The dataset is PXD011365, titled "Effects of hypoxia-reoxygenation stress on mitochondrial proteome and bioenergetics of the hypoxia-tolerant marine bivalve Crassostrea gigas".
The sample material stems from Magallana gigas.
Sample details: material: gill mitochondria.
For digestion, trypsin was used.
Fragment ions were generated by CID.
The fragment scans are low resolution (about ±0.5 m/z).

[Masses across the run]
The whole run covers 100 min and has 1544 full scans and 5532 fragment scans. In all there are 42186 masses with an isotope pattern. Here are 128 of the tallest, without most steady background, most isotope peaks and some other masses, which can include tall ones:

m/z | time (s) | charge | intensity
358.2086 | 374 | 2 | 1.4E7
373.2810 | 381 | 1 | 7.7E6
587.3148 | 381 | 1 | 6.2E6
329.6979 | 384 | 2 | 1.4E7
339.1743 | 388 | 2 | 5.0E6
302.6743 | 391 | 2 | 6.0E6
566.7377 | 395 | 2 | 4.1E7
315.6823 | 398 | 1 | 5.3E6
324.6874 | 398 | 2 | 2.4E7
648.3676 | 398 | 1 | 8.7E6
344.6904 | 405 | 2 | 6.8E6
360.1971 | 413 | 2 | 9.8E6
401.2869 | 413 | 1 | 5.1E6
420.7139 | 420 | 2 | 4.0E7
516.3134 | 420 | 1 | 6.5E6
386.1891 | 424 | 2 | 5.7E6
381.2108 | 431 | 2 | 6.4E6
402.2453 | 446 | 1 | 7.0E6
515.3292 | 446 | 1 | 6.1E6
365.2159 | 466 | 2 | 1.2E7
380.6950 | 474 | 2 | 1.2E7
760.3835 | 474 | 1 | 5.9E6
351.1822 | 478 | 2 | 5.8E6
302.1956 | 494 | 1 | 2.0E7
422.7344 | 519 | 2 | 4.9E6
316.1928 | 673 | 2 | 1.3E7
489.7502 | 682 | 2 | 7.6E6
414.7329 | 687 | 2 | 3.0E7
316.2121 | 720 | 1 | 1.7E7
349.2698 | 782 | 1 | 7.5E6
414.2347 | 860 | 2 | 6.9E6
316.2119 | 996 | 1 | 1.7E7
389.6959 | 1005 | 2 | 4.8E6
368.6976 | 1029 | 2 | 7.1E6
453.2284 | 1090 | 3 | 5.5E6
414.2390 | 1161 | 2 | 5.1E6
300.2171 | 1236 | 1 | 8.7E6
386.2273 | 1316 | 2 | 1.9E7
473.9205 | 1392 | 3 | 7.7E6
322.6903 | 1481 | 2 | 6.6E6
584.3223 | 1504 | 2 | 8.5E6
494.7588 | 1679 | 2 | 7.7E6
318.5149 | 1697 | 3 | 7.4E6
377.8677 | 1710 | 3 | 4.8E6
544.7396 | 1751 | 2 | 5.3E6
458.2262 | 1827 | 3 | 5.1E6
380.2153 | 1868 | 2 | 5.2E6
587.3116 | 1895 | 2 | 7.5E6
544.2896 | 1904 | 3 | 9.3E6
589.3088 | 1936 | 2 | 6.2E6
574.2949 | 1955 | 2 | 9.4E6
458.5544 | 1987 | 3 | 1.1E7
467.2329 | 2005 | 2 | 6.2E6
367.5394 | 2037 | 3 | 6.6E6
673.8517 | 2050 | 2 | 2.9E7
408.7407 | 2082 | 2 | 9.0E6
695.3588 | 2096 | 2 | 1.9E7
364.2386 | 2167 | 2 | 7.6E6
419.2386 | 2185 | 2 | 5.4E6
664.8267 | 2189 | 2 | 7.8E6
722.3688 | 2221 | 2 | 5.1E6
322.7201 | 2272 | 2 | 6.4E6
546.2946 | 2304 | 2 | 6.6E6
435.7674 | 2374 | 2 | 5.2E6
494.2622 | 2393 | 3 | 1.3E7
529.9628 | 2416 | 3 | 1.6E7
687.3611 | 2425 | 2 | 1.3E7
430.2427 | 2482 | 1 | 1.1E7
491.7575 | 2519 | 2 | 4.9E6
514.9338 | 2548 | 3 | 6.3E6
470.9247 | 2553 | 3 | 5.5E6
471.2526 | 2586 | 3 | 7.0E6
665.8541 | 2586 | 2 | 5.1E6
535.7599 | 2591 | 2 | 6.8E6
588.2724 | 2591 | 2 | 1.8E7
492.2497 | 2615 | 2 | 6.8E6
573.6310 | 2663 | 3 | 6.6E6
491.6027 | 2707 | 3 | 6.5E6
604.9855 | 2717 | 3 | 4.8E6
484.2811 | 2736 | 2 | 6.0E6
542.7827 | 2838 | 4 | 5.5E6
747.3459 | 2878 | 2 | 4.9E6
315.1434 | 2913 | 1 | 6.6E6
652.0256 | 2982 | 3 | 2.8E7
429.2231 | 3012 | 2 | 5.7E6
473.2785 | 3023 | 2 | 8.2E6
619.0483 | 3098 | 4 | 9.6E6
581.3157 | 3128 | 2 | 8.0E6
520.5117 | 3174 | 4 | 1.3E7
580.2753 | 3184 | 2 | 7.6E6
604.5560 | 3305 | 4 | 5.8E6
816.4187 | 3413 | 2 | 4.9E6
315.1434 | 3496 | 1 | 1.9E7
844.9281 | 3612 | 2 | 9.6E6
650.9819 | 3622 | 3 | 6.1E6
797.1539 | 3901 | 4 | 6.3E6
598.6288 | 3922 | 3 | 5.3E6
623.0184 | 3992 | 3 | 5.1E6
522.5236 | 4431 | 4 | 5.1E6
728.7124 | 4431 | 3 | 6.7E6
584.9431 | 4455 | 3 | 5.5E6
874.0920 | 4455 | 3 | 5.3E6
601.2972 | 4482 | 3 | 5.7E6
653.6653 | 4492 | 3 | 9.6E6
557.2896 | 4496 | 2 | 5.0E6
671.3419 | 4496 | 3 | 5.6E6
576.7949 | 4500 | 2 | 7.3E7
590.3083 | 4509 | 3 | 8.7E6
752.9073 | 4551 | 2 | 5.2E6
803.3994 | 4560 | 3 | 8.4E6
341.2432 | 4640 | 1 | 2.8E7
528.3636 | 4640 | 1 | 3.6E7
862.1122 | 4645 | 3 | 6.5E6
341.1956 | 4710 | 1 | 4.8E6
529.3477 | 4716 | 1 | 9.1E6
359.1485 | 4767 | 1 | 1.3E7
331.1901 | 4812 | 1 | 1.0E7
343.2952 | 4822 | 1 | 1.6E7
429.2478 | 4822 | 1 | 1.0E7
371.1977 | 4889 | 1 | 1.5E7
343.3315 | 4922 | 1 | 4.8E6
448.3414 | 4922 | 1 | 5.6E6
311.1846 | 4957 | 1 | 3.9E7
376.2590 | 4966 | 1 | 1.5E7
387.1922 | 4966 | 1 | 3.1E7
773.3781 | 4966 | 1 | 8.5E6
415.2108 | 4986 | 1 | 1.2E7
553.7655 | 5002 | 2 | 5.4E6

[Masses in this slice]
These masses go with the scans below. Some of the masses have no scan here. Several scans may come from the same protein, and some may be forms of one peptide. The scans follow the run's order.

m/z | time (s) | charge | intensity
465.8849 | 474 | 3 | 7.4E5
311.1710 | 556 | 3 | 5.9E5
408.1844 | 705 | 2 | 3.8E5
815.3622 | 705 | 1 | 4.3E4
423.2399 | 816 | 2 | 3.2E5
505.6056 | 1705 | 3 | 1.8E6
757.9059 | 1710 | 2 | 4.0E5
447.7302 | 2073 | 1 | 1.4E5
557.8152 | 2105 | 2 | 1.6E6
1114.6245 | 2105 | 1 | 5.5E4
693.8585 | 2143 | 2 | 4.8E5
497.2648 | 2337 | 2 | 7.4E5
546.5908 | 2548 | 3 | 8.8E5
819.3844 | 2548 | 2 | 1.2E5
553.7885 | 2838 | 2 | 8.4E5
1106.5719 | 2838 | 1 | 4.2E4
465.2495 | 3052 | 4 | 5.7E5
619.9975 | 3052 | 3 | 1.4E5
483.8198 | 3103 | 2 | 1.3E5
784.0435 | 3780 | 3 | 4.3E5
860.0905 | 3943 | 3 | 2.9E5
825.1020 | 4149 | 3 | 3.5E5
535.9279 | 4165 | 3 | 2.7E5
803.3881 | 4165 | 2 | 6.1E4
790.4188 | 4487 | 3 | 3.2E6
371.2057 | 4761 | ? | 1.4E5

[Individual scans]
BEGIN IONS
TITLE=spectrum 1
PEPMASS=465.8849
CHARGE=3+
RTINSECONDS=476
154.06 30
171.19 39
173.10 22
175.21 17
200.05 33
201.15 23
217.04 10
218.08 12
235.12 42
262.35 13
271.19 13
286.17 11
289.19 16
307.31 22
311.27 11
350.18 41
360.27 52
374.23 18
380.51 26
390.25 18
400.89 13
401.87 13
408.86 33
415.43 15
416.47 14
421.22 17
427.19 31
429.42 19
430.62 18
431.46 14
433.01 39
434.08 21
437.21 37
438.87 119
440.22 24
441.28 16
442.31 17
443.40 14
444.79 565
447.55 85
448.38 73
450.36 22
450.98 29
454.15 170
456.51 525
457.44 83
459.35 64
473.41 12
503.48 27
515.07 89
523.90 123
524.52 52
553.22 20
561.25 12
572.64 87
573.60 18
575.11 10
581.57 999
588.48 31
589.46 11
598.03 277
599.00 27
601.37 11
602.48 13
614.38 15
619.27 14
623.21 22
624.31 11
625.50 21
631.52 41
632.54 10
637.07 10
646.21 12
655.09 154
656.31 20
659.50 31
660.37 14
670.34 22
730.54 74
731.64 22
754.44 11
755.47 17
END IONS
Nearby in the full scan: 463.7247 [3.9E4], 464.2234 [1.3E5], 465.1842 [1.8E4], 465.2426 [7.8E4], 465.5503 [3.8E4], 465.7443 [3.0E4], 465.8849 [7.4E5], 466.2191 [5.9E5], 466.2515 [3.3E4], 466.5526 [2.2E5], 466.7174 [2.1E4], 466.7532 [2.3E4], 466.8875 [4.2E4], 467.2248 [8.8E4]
Call: SM[Oxidation]DEGTKQLNEK (prob. 0.99)
What each peak is: 235.12 -> b2, 350.18 -> b3, 380.51 -> y6++, 447.55 -> b8++, 459.35 -> y8++, 503.48 -> y4, 515.07 -> y9-H2O++, 523.90 -> y9++, 572.64 -> y10-H2O++, 581.57 -> y10++, 625.50 -> b11++, 631.52 -> y5, 632.54 -> y5 M+1, 655.09 -> y11++

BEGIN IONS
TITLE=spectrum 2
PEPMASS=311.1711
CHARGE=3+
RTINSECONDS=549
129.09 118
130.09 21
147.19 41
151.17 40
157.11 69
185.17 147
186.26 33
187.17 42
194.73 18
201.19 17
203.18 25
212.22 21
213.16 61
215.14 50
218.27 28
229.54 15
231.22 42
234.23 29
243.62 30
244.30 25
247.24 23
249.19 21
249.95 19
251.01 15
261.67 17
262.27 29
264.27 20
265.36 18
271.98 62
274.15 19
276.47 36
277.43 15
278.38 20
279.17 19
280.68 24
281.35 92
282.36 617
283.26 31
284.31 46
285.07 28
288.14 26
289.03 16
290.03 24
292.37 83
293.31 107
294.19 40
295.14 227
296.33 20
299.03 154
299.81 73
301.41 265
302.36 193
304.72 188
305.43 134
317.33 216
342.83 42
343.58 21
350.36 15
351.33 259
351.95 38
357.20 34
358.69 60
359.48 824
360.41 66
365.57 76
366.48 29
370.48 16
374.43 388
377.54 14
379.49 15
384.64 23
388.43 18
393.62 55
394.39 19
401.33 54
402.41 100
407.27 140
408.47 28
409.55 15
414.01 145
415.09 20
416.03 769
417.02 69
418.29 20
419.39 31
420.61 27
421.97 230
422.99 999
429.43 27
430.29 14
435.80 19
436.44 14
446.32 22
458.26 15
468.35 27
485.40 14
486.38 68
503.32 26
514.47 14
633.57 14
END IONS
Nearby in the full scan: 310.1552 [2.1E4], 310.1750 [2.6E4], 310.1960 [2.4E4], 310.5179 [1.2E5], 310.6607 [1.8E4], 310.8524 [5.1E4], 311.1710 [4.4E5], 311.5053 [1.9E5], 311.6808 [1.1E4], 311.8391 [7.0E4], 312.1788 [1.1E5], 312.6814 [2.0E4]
Call: SPNFGKPGK (prob. 0.99)
What each peak is: 129.09 -> y1-H2O, 147.19 -> y1, 185.17 -> b2, 282.36 -> y8+++, 299.03 -> b3, 301.41 -> y3, 305.43 -> prec-H2O+++, 317.33 -> y6++, 374.43 -> y7++, 422.99 -> y8++, 429.43 -> y4, 446.32 -> b4, 486.38 -> y5, 503.32 -> b5

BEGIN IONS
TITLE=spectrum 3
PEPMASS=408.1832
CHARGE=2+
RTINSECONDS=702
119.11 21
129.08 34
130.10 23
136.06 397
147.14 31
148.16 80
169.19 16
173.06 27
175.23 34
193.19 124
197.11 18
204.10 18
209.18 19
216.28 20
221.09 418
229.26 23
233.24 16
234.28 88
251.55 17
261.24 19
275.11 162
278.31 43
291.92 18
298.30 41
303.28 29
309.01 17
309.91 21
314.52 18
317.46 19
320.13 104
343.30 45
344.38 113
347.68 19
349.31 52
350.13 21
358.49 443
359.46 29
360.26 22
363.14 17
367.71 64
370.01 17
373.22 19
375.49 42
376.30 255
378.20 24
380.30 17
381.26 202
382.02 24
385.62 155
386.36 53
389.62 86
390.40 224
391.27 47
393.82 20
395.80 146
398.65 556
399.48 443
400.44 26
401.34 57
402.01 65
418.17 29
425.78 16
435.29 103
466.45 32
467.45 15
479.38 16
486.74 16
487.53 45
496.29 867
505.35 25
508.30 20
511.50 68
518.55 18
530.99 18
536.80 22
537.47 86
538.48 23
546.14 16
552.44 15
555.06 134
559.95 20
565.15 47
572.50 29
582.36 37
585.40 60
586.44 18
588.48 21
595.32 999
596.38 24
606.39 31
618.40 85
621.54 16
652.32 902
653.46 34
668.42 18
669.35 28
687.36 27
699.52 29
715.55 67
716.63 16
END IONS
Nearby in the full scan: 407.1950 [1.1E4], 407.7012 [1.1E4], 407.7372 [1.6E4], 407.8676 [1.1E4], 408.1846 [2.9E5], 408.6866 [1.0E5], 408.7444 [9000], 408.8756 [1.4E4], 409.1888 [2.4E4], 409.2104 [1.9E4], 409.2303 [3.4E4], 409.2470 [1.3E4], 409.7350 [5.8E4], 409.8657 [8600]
Call: YGVDM[Oxidation]SK (prob. 0.99)
What each peak is: 147.14 -> y1, 193.19 -> a2, 221.09 -> b2, 234.28 -> y2, 320.13 -> b3, 381.26 -> y3, 435.29 -> b4, 496.29 -> y4, 582.36 -> b5, 595.32 -> y5, 596.38 -> y5 M+1, 652.32 -> y6, 653.46 -> y6 M+1, 669.35 -> b6

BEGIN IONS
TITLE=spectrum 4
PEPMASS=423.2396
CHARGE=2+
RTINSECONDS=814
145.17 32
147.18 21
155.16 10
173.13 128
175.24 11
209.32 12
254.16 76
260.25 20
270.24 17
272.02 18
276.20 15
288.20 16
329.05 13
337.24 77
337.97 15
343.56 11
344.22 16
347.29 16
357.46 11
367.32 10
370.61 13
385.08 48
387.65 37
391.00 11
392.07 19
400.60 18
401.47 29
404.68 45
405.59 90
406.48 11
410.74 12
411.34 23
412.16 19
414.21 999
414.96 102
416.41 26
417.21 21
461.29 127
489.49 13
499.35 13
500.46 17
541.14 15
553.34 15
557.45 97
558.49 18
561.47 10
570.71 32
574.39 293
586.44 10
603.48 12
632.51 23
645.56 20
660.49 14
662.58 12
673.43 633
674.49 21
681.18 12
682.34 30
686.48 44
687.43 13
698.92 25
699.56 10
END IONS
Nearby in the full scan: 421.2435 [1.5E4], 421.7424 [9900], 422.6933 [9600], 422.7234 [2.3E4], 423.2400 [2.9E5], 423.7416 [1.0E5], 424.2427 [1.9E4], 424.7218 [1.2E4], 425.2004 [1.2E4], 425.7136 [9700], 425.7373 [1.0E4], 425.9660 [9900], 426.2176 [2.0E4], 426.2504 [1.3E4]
Call: ATVLNAEK (prob. 0.99)
What each peak is: 145.17 -> a2, 147.18 -> y1, 173.13 -> b2, 254.16 -> b3-H2O, 337.24 -> y6++, 414.21 -> prec-H2O++, 461.29 -> y4, 574.39 -> y5, 673.43 -> y6, 674.49 -> y6 M+1, 682.34 -> b7-NH3

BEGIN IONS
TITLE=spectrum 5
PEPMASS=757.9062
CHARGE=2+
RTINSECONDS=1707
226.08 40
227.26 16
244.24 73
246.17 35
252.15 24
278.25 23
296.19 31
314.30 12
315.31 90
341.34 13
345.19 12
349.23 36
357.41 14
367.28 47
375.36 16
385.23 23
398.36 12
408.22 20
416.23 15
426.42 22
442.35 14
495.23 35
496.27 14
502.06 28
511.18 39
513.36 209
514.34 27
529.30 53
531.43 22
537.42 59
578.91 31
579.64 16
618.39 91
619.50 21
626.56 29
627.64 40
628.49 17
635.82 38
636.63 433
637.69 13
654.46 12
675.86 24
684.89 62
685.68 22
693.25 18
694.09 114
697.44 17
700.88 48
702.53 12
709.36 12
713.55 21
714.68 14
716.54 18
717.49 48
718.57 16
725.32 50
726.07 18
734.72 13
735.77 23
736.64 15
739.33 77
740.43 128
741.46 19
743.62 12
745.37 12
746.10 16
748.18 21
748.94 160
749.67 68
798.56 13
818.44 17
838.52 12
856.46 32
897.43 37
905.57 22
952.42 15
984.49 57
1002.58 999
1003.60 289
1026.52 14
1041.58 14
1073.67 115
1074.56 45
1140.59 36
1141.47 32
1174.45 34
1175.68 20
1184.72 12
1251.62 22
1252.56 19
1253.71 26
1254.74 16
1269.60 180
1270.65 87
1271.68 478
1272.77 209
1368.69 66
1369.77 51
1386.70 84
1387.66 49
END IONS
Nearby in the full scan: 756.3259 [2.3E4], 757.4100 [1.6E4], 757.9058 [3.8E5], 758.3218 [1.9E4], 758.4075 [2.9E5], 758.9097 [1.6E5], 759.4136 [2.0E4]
Call: KDPTAPSTVSGVEVK (prob. 0.99)
What each peak is: 226.08 -> b2-H2O, 244.24 -> b2, 246.17 -> y2, 495.23 -> b5-H2O, 513.36 -> b5 or y5-H2O, 531.43 -> y5, 537.42 -> y11++, 618.39 -> y6, 619.50 -> y6 M+1, 636.63 -> y13++, 694.09 -> y14++, 717.49 -> y7, 718.57 -> y7 M+1, 748.94 -> prec-H2O++, 897.43 -> b9, 905.57 -> y9, 984.49 -> b10, 1002.58 -> y10, 1003.60 -> y10 M+1, 1041.58 -> b11, 1073.67 -> y11, 1074.56 -> y11 M+1, 1140.59 -> b12, 1141.47 -> b12 M+1, 1251.62 -> b13-H2O, 1253.71 -> y13-H2O, 1269.60 -> b13, 1270.65 -> b13 M+1, 1271.68 -> y13, 1272.77 -> y13 M+1, 1386.70 -> y14, 1387.66 -> y14 M+1

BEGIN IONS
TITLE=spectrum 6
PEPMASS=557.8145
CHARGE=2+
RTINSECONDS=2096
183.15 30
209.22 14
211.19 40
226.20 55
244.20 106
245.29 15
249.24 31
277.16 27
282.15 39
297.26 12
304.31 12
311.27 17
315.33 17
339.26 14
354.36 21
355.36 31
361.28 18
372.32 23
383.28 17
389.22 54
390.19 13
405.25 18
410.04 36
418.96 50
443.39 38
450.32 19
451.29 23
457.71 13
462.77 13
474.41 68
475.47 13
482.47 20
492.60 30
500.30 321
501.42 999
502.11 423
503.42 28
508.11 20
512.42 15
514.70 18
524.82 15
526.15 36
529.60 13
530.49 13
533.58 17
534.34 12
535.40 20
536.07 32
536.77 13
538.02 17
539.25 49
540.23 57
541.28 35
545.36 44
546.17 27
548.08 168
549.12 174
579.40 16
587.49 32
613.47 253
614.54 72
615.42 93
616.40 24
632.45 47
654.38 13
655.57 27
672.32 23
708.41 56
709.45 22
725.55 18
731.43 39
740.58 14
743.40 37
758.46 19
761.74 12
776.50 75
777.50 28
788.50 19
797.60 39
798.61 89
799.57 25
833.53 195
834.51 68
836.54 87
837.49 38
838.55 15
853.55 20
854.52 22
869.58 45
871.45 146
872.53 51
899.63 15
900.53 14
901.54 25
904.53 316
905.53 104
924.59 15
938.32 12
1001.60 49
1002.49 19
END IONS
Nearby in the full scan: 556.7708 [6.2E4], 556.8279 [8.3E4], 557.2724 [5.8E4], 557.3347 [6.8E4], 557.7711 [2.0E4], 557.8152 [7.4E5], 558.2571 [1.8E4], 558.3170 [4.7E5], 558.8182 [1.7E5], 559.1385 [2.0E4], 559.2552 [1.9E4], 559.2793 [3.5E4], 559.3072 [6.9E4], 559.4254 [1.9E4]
Call: LPAGYLGAQPK (prob. 0.99)
What each peak is: 183.15 -> a2, 211.19 -> b2, 226.20 -> y2-H2O, 244.20 -> y2, 282.15 -> b3, 372.32 -> y3, 443.39 -> y4, 500.30 -> y5, 501.42 -> y10++, 549.12 -> prec-H2O++, 613.47 -> y6, 614.54 -> y6 M+1, 615.42 -> b6, 616.40 -> b6 M+1, 672.32 -> b7, 743.40 -> b8, 776.50 -> y7, 777.50 -> y7 M+1, 833.53 -> y8, 834.51 -> y8 M+1, 854.52 -> b9-NH3, 871.45 -> b9, 872.53 -> b9 M+1, 904.53 -> y9, 905.53 -> y9 M+1, 1001.60 -> y10, 1002.49 -> y10 M+1

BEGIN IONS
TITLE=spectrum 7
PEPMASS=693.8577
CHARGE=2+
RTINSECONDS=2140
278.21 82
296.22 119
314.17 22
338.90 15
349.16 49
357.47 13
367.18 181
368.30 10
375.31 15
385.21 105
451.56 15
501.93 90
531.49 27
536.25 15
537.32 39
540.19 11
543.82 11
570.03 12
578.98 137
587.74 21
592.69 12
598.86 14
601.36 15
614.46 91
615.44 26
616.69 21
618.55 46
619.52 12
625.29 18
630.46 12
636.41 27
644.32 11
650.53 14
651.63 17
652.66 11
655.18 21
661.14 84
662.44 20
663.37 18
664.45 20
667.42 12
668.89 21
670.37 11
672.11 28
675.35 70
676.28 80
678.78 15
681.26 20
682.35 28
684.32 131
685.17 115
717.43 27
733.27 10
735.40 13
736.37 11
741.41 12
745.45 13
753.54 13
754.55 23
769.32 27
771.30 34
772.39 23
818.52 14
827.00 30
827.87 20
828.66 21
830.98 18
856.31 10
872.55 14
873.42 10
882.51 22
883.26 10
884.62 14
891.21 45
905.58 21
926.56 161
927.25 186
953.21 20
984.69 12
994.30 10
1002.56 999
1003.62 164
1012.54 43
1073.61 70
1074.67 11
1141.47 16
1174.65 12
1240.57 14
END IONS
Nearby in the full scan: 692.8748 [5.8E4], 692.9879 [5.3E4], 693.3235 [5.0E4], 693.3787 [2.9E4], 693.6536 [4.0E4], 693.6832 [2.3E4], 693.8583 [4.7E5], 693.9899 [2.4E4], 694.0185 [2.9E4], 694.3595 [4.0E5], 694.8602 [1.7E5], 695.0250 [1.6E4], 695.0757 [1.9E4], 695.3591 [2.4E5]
Against scan 5, this peptide measures about 128.10 Da lighter. Recurring here: that scan's y5, y7, y9, y10, y11, y11++ and y13++. Moved by the same mass: scan 5's b9 to 769.32 (b8 here), b12 to 1012.54 (b11 here).
Call: DPTAPSTVSGVEVK (prob. 0.99)
What each peak is: 296.22 -> b3-H2O, 314.17 -> b3, 367.18 -> b4-H2O, 368.30 -> b4-H2O M+1, 385.21 -> b4, 501.93 -> y10++, 531.49 -> y5, 537.32 -> y11++, 578.98 -> y12-H2O++, 636.41 -> y13++, 717.43 -> y7, 769.32 -> b8, 905.58 -> y9, 1002.56 -> y10, 1003.62 -> y10 M+1, 1012.54 -> b11, 1073.61 -> y11, 1074.67 -> y11 M+1

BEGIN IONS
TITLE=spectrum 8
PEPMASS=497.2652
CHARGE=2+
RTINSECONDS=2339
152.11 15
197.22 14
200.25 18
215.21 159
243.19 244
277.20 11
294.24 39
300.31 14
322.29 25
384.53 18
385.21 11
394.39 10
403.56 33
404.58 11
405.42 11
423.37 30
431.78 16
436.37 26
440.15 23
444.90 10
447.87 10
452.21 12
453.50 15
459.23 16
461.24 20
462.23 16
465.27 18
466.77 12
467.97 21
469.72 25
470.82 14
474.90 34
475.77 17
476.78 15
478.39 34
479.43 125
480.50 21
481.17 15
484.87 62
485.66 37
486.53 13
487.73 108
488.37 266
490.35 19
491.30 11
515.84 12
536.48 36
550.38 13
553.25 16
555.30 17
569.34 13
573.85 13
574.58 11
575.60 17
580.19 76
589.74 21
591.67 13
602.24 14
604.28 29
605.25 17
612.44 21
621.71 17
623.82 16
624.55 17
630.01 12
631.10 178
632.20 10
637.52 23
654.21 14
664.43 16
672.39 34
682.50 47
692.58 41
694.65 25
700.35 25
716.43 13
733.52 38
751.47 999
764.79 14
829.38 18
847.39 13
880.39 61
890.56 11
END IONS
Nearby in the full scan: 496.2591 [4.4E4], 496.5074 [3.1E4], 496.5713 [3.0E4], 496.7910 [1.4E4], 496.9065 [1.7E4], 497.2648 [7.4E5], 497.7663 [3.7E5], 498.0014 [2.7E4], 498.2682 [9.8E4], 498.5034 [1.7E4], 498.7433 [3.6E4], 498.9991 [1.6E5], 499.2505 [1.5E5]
Call: LEGGTIEFK (prob. 0.99)
What each peak is: 215.21 -> a2, 243.19 -> b2, 294.24 -> y2, 423.37 -> y3, 440.15 -> b5-H2O, 488.37 -> prec-H2O++, 536.48 -> y4, 637.52 -> y5, 672.39 -> a7, 682.50 -> b7-H2O, 700.35 -> b7, 733.52 -> y7-H2O, 751.47 -> y7, 880.39 -> y8

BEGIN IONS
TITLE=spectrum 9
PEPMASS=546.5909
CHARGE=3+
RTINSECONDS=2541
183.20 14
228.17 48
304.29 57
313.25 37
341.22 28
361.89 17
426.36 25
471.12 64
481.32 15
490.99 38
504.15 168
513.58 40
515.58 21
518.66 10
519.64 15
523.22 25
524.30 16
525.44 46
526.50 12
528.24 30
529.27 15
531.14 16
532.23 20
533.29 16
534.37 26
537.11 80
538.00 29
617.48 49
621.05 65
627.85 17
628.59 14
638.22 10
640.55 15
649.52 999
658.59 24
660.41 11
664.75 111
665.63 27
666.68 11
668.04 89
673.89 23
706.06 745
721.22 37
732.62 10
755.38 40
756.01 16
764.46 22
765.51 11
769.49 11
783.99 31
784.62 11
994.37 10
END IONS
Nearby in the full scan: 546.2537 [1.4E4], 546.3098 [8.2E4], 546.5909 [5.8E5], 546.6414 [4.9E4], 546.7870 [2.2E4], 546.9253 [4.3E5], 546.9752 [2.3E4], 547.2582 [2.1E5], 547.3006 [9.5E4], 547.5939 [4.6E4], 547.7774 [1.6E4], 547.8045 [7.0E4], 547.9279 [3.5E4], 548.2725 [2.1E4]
Call: AGVLGM[Oxidation]LEEM[Oxidation]RDER (prob. 0.99)
What each peak is: 228.17 -> b3, 304.29 -> y2, 313.25 -> a4, 341.22 -> b4, 426.36 -> y6++, 471.12 -> y11+++, 490.99 -> y7++, 504.15 -> y12+++, 532.23 -> b10++, 621.05 -> y9++, 649.52 -> y10++, 668.04 -> b12++, 706.06 -> y11++, 755.38 -> y12++, 783.99 -> y13++

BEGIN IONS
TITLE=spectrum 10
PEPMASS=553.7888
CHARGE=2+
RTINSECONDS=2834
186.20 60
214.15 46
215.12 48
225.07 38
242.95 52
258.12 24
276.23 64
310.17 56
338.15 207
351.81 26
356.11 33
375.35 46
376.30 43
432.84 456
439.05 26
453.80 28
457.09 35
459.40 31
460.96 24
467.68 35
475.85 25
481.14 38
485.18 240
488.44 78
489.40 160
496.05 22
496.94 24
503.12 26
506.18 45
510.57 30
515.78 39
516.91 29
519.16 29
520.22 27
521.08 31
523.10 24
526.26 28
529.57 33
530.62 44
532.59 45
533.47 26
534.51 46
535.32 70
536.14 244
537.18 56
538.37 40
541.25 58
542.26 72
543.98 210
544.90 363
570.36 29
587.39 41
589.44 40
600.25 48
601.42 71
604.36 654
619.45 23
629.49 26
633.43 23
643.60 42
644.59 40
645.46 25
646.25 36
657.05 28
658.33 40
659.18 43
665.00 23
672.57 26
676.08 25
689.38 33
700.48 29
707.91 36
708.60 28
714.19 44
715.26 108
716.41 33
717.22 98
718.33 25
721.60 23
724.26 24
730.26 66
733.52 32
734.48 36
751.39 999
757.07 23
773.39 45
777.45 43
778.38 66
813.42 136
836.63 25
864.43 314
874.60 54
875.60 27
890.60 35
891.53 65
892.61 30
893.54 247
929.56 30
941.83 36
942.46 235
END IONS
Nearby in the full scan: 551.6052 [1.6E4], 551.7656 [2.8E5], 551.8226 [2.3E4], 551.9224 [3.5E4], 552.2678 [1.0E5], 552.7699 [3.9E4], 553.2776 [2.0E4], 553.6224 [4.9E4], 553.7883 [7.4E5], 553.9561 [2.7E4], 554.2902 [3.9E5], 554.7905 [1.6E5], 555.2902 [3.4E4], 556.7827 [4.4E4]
Call: EIIFDNVEK (prob. 0.99)
What each peak is: 276.23 -> y2, 338.15 -> b3-H2O, 375.35 -> y3, 432.84 -> y7++, 485.18 -> b4-H2O, 489.40 -> y4 or y8++, 544.90 -> prec-H2O++, 604.36 -> y5, 715.26 -> b6-NH3, 716.41 -> b6-NH3 M+1, 751.39 -> y6, 813.42 -> b7-H2O, 864.43 -> y7, 942.46 -> b8-H2O

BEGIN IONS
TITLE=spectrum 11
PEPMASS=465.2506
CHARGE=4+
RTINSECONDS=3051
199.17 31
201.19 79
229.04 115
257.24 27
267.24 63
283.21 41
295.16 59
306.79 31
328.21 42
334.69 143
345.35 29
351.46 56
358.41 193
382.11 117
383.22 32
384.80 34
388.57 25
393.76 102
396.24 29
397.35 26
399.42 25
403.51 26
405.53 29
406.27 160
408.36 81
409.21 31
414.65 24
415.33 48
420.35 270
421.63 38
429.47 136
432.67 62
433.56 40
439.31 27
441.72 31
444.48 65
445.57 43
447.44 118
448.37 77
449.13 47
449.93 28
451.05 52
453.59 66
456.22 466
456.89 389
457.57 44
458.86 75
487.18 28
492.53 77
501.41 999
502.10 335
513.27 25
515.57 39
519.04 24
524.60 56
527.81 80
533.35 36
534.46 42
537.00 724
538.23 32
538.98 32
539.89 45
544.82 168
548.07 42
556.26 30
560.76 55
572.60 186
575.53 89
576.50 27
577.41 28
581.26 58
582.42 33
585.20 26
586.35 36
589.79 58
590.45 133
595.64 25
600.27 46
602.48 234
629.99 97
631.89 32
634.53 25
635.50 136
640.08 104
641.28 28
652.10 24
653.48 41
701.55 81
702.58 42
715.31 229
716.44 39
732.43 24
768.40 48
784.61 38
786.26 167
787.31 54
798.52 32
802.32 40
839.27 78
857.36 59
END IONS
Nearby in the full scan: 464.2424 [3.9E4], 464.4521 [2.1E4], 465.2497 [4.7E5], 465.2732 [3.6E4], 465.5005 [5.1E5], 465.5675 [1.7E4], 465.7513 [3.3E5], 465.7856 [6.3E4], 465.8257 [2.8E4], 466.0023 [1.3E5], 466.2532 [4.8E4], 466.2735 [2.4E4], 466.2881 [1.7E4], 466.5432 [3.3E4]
Call: LLDEEDAAADLEGIKKK (prob. 0.99)
What each peak is: 334.69 -> y9+++, 358.41 -> y10+++ or b6++, 382.11 -> y11+++, 408.36 -> y7++, 420.35 -> b8-H2O++ or y12+++, 429.47 -> b8++, 456.89 -> y8-H2O++, 501.41 -> y9++, 537.00 -> y10++, 544.82 -> y15+++, 572.60 -> y11++, 600.27 -> b5, 629.99 -> y12++, 715.31 -> b6, 716.44 -> b6 M+1, 786.26 -> b7, 787.31 -> b7 M+1, 857.36 -> b8

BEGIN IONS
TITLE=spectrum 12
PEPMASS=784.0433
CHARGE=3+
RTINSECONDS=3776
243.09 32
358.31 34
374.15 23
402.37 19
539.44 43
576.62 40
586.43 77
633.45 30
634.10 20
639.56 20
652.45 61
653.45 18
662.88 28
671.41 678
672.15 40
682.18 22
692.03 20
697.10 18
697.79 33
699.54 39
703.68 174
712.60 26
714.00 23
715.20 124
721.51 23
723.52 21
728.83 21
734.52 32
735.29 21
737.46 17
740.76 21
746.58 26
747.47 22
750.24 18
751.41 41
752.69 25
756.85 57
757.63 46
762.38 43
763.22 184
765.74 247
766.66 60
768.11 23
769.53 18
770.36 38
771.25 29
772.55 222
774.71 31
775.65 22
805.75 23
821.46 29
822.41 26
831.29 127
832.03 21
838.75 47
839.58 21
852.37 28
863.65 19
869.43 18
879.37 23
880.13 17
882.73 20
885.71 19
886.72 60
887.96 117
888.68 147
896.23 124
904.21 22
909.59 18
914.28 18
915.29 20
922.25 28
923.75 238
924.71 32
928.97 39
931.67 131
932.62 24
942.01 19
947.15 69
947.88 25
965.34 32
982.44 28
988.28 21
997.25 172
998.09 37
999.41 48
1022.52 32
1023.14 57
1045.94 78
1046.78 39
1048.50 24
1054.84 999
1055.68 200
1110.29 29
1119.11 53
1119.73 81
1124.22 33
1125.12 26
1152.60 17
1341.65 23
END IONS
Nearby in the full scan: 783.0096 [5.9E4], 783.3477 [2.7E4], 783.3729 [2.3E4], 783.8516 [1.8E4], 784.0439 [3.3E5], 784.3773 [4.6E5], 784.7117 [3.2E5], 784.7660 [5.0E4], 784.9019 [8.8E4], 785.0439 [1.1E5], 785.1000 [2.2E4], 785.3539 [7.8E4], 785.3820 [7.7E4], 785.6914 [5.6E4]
Call: IEDM[Oxidation]ANMTYLNEASVLHNLR (prob. 0.85); or IEDMANM[Oxidation]TYLNEASVLHNLR (prob. 0.15)
What each peak is (best match): 243.09 -> b2, 358.31 -> b3, 539.44 -> y4, 633.45 -> y11++, 652.45 -> y5, 653.45 -> y5 M+1, 703.68 -> y18+++, 715.20 -> y12++, 751.41 -> y6, 765.74 -> y13++, 831.29 -> y14++, 887.96 -> y15++, 922.25 -> b8, 923.75 -> y16++, 997.25 -> y17++, 1054.84 -> y18++, 1119.11 -> y19++, 1152.60 -> y10

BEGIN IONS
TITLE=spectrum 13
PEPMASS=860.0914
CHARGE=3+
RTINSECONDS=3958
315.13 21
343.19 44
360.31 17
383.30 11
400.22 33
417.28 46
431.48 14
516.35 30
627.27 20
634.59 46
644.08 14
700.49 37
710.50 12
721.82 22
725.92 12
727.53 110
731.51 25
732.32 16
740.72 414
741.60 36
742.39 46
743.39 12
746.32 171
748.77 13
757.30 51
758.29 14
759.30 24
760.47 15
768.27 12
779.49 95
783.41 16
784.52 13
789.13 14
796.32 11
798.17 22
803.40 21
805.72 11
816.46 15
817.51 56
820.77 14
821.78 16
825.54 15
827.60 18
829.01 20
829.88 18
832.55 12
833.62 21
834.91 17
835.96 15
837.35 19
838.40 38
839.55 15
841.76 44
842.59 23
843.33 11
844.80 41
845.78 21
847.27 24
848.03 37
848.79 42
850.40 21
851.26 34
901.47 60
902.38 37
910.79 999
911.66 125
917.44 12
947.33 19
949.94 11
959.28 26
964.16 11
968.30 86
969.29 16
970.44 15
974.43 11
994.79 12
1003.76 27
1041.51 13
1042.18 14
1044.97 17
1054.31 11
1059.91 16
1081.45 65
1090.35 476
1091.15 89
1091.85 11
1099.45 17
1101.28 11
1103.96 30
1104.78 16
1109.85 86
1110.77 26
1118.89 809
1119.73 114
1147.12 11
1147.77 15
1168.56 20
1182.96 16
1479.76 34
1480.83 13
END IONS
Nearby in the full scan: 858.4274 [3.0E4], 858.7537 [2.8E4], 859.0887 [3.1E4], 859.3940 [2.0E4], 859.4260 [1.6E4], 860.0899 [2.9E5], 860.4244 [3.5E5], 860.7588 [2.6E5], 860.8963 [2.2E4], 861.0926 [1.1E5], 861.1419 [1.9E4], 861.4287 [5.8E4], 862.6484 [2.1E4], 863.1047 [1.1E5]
Call: [Acetyl]-SNVGPFDPQDPDFQYLAVDRKK (prob. 0.99)
What each peak is: 315.13 -> a3, 343.19 -> b3, 400.22 -> b4, 634.59 -> y10++, 740.72 -> y12++, 742.39 -> b7-NH3, 743.39 -> b7-NH3 M+1, 746.32 -> y19+++, 759.30 -> b7, 760.47 -> b7 M+1, 779.49 -> y20+++, 798.17 -> y13++, 838.40 -> b8-H2O, 839.55 -> b8-H2O M+1, 901.47 -> y15-H2O++, 910.79 -> y15++, 968.30 -> y16++, 1090.35 -> y18++, 1109.85 -> y19-H2O++ or y19-NH3++, 1118.89 -> y19++, 1479.76 -> y12, 1480.83 -> y12 M+1

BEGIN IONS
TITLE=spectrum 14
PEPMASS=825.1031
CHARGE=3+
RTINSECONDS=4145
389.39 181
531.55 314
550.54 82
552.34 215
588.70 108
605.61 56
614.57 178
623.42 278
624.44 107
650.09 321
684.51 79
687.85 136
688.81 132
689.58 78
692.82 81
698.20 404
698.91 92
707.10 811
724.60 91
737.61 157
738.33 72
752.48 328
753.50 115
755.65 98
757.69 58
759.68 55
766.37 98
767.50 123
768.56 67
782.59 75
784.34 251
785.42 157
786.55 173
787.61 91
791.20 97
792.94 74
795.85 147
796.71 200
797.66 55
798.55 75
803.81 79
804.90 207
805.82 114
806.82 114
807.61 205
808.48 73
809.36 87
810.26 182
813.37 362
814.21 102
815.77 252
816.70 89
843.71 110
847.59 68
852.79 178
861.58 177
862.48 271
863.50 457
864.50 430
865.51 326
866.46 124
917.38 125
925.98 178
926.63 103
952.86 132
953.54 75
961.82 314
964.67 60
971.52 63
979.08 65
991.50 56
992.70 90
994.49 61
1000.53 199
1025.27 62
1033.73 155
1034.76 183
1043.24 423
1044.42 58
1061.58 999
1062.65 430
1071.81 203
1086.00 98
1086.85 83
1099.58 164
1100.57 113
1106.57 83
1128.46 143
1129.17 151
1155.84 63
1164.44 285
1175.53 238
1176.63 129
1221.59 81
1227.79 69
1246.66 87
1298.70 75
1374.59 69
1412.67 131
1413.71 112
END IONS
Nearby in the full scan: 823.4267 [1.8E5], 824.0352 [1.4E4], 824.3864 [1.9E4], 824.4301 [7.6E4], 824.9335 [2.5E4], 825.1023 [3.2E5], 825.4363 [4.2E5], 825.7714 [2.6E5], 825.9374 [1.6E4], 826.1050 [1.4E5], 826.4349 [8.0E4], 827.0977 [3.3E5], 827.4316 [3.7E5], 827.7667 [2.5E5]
Call: KATTLEDQIVQANPVLEAYGNAK (prob. 0.99)
What each peak is: 389.39 -> y4, 531.55 -> y10++, 550.54 -> b10++, 552.34 -> y5, 588.70 -> y11++, 614.57 -> b11++, 623.42 -> y6, 624.44 -> y6 M+1, 650.09 -> b12++, 687.85 -> y13++, 707.10 -> b13++, 737.61 -> y14++, 752.48 -> y7, 753.50 -> y7 M+1, 755.65 -> b14++, 804.90 -> b15++, 861.58 -> b16++, 865.51 -> y8, 866.46 -> y8 M+1, 925.98 -> b17++, 961.82 -> b18++, 964.67 -> y9, 1000.53 -> b9, 1043.24 -> b19++, 1061.58 -> y10, 1062.65 -> y10 M+1, 1071.81 -> b20++, 1099.58 -> b10, 1100.57 -> b10 M+1, 1164.44 -> b22++ or y22-H2O++, 1227.79 -> b11, 1246.66 -> y12, 1298.70 -> b12

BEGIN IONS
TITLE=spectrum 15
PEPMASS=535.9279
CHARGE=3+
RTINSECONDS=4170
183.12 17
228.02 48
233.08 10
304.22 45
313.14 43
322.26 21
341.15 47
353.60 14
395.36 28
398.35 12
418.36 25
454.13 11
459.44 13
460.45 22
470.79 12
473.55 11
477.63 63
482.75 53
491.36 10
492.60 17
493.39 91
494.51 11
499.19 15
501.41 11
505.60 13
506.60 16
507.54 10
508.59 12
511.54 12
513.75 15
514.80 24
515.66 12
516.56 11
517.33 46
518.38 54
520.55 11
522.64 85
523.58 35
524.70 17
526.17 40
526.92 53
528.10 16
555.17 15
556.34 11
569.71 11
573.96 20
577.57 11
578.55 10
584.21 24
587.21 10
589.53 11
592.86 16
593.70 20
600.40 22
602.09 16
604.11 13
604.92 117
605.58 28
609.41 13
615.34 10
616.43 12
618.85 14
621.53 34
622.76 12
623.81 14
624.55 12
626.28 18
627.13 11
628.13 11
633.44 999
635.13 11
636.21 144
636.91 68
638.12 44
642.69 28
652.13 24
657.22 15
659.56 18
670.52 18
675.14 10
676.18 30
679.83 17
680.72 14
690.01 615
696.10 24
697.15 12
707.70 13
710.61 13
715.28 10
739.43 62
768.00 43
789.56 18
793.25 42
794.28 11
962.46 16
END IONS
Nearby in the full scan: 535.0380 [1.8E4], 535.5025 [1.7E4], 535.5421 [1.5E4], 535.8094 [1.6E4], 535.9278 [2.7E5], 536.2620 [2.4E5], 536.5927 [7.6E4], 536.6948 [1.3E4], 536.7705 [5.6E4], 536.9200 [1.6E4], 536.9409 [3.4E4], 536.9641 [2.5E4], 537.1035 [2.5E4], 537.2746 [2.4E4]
Compared with scan 9, this peptide measures about 31.99 Da lighter. Recurring here: scan 9's b3, b4 and y2. Shifted by that mass, divided by the ion's charge: that scan's y9++ to 604.92, y10++ to 633.44, y11++ to 690.01, y12++ to 739.43, y12+++ to 493.39.
Call: AGVLGMLEEMRDER (prob. 0.99)
What each peak is: 228.02 -> b3, 304.22 -> y2, 341.15 -> b4, 418.36 -> y6++, 482.75 -> y7++, 493.39 -> y12+++, 604.92 -> y9++, 633.44 -> y10++, 690.01 -> y11++, 739.43 -> y12++, 768.00 -> y13++

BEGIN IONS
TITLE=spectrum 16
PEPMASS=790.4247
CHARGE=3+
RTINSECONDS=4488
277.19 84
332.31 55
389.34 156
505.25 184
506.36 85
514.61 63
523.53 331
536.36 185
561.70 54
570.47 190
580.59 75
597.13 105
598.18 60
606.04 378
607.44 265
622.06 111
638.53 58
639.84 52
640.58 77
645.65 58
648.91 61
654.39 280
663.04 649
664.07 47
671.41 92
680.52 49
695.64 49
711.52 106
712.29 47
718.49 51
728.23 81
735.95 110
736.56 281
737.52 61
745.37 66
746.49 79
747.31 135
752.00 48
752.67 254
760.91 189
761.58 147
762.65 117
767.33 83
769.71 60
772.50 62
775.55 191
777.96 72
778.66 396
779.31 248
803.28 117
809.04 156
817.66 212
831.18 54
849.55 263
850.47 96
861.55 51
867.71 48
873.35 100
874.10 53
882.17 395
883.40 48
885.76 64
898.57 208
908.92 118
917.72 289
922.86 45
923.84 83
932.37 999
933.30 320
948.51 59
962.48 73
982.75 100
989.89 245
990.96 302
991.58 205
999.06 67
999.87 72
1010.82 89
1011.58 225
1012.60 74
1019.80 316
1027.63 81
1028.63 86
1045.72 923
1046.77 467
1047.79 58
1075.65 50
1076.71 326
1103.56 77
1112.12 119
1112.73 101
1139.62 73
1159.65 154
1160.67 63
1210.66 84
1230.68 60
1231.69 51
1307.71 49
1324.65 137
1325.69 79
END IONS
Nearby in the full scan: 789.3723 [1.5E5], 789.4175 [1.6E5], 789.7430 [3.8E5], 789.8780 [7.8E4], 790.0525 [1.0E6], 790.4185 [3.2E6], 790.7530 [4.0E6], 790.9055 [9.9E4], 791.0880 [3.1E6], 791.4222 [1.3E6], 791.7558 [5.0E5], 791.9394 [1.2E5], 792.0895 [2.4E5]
Call: KGNLEDQIIQANPVLEAFGNAK (prob. 0.90)
What each peak is: 332.31 -> y3, 389.34 -> y4, 523.53 -> y10++, 536.36 -> y5, 570.47 -> b10++, 580.59 -> y11++, 597.13 -> b11-H2O++, 606.04 -> b11++, 607.44 -> y6, 663.04 -> b12++, 711.52 -> b13++, 718.49 -> y7-H2O, 736.56 -> y14++ or y7, 752.00 -> b14-H2O++, 760.91 -> b14++, 817.66 -> b15++, 849.55 -> y8, 850.47 -> y8 M+1, 882.17 -> b16++, 898.57 -> b8, 917.72 -> b17++, 990.96 -> b18++, 1010.82 -> b19-H2O++, 1011.58 -> b9, 1012.60 -> b9 M+1, 1019.80 -> b19++, 1027.63 -> y10-H2O, 1028.63 -> y10-NH3, 1045.72 -> y10, 1046.77 -> y10 M+1, 1076.71 -> b20++, 1112.12 -> b21++ or y21-H2O++, 1139.62 -> b10, 1159.65 -> y11, 1160.67 -> y11 M+1, 1210.66 -> b11, 1230.68 -> y12, 1231.69 -> y12 M+1, 1307.71 -> b12-NH3, 1324.65 -> b12, 1325.69 -> b12 M+1

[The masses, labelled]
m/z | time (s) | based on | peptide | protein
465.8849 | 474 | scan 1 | SM[Oxidation]DEGTKQLNEK | Myosin heavy chain, striated muscle (K1QRU8)
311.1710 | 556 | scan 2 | SPNFGKPGK | Myosin heavy chain, striated muscle (K1QRU8)
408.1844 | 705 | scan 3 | YGVDM[Oxidation]SK | Plasminogen (A0A8W8I5I6)
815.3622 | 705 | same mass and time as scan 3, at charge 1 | YGVDM[Oxidation]SK | Plasminogen (A0A8W8I5I6)
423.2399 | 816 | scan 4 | ATVLNAEK | Uncharacterized protein (A0A8W8NR62)
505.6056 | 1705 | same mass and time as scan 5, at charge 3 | KDPTAPSTVSGVEVK | Uncharacterized protein (A0A8W8NR62)
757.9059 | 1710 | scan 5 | KDPTAPSTVSGVEVK | Uncharacterized protein (A0A8W8NR62)
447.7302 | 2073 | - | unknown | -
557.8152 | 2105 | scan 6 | LPAGYLGAQPK | Transglutaminase-like domain-containing protein (A0A8W8ILL9)
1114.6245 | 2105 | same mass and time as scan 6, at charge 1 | LPAGYLGAQPK | Transglutaminase-like domain-containing protein (A0A8W8ILL9)
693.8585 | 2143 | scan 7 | DPTAPSTVSGVEVK | Uncharacterized protein (A0A8W8NR62)
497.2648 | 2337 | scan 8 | LEGGTIEFK | Plasminogen (A0A8W8I5I6)
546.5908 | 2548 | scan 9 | AGVLGM[Oxidation]LEEM[Oxidation]RDER | Myosin heavy chain, striated muscle (K1QRU8)
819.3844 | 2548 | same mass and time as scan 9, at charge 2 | AGVLGM[Oxidation]LEEM[Oxidation]RDER | Myosin heavy chain, striated muscle (K1QRU8)
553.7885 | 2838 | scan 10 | EIIFDNVEK | Transglutaminase-like domain-containing protein (A0A8W8ILL9)
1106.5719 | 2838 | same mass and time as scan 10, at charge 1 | EIIFDNVEK | Transglutaminase-like domain-containing protein (A0A8W8ILL9)
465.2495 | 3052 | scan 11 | LLDEEDAAADLEGIKKK | Myosin heavy chain, striated muscle (K1QRU8)
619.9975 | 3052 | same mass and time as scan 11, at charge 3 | LLDEEDAAADLEGIKKK | Myosin heavy chain, striated muscle (K1QRU8)
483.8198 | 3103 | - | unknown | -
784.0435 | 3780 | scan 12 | IEDM[Oxidation]ANMTYLNEASVLHNLR (site uncertain) | Myosin heavy chain, striated muscle (K1QRU8)
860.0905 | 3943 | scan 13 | [Acetyl]-SNVGPFDPQDPDFQYLAVDRKK | Myosin heavy chain, striated muscle (K1QRU8)
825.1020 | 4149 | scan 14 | KATTLEDQIVQANPVLEAYGNAK | Myosin heavy chain, striated muscle (K1QRU8)
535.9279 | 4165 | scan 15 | AGVLGMLEEMRDER | Myosin heavy chain, striated muscle (K1QRU8)
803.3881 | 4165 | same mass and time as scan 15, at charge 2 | AGVLGMLEEMRDER | Myosin heavy chain, striated muscle (K1QRU8)
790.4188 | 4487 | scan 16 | KGNLEDQIIQANPVLEAFGNAK | a variant or close relative of Myosin heavy chain, striated muscle (K1QRU8)
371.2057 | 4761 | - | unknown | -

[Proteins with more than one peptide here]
- Scans 1, 2, 9, 11, 12, 13, 14, 15 and 16: 8 peptides of Myosin heavy chain, striated muscle (CGI_10025109, K1QRU8, Magallana gigas) or of its close relatives.
- Scans 3 and 8: 2 peptides of Plasminogen (A0A8W8I5I6, Magallana gigas). These scans cover residues 426-432 and 641-649 of its 1028 residues.
- Scans 4, 5 and 7: 3 peptides of Uncharacterized protein (A0A8W8NR62, Magallana gigas). These scans cover residues 395-402 and 446-460 of its 810 residues.
- Scans 6 and 10: 2 peptides of Transglutaminase-like domain-containing protein (A0A8W8ILL9, Magallana gigas). These scans cover residues 709-717 and 1098-1108 of its 1313 residues.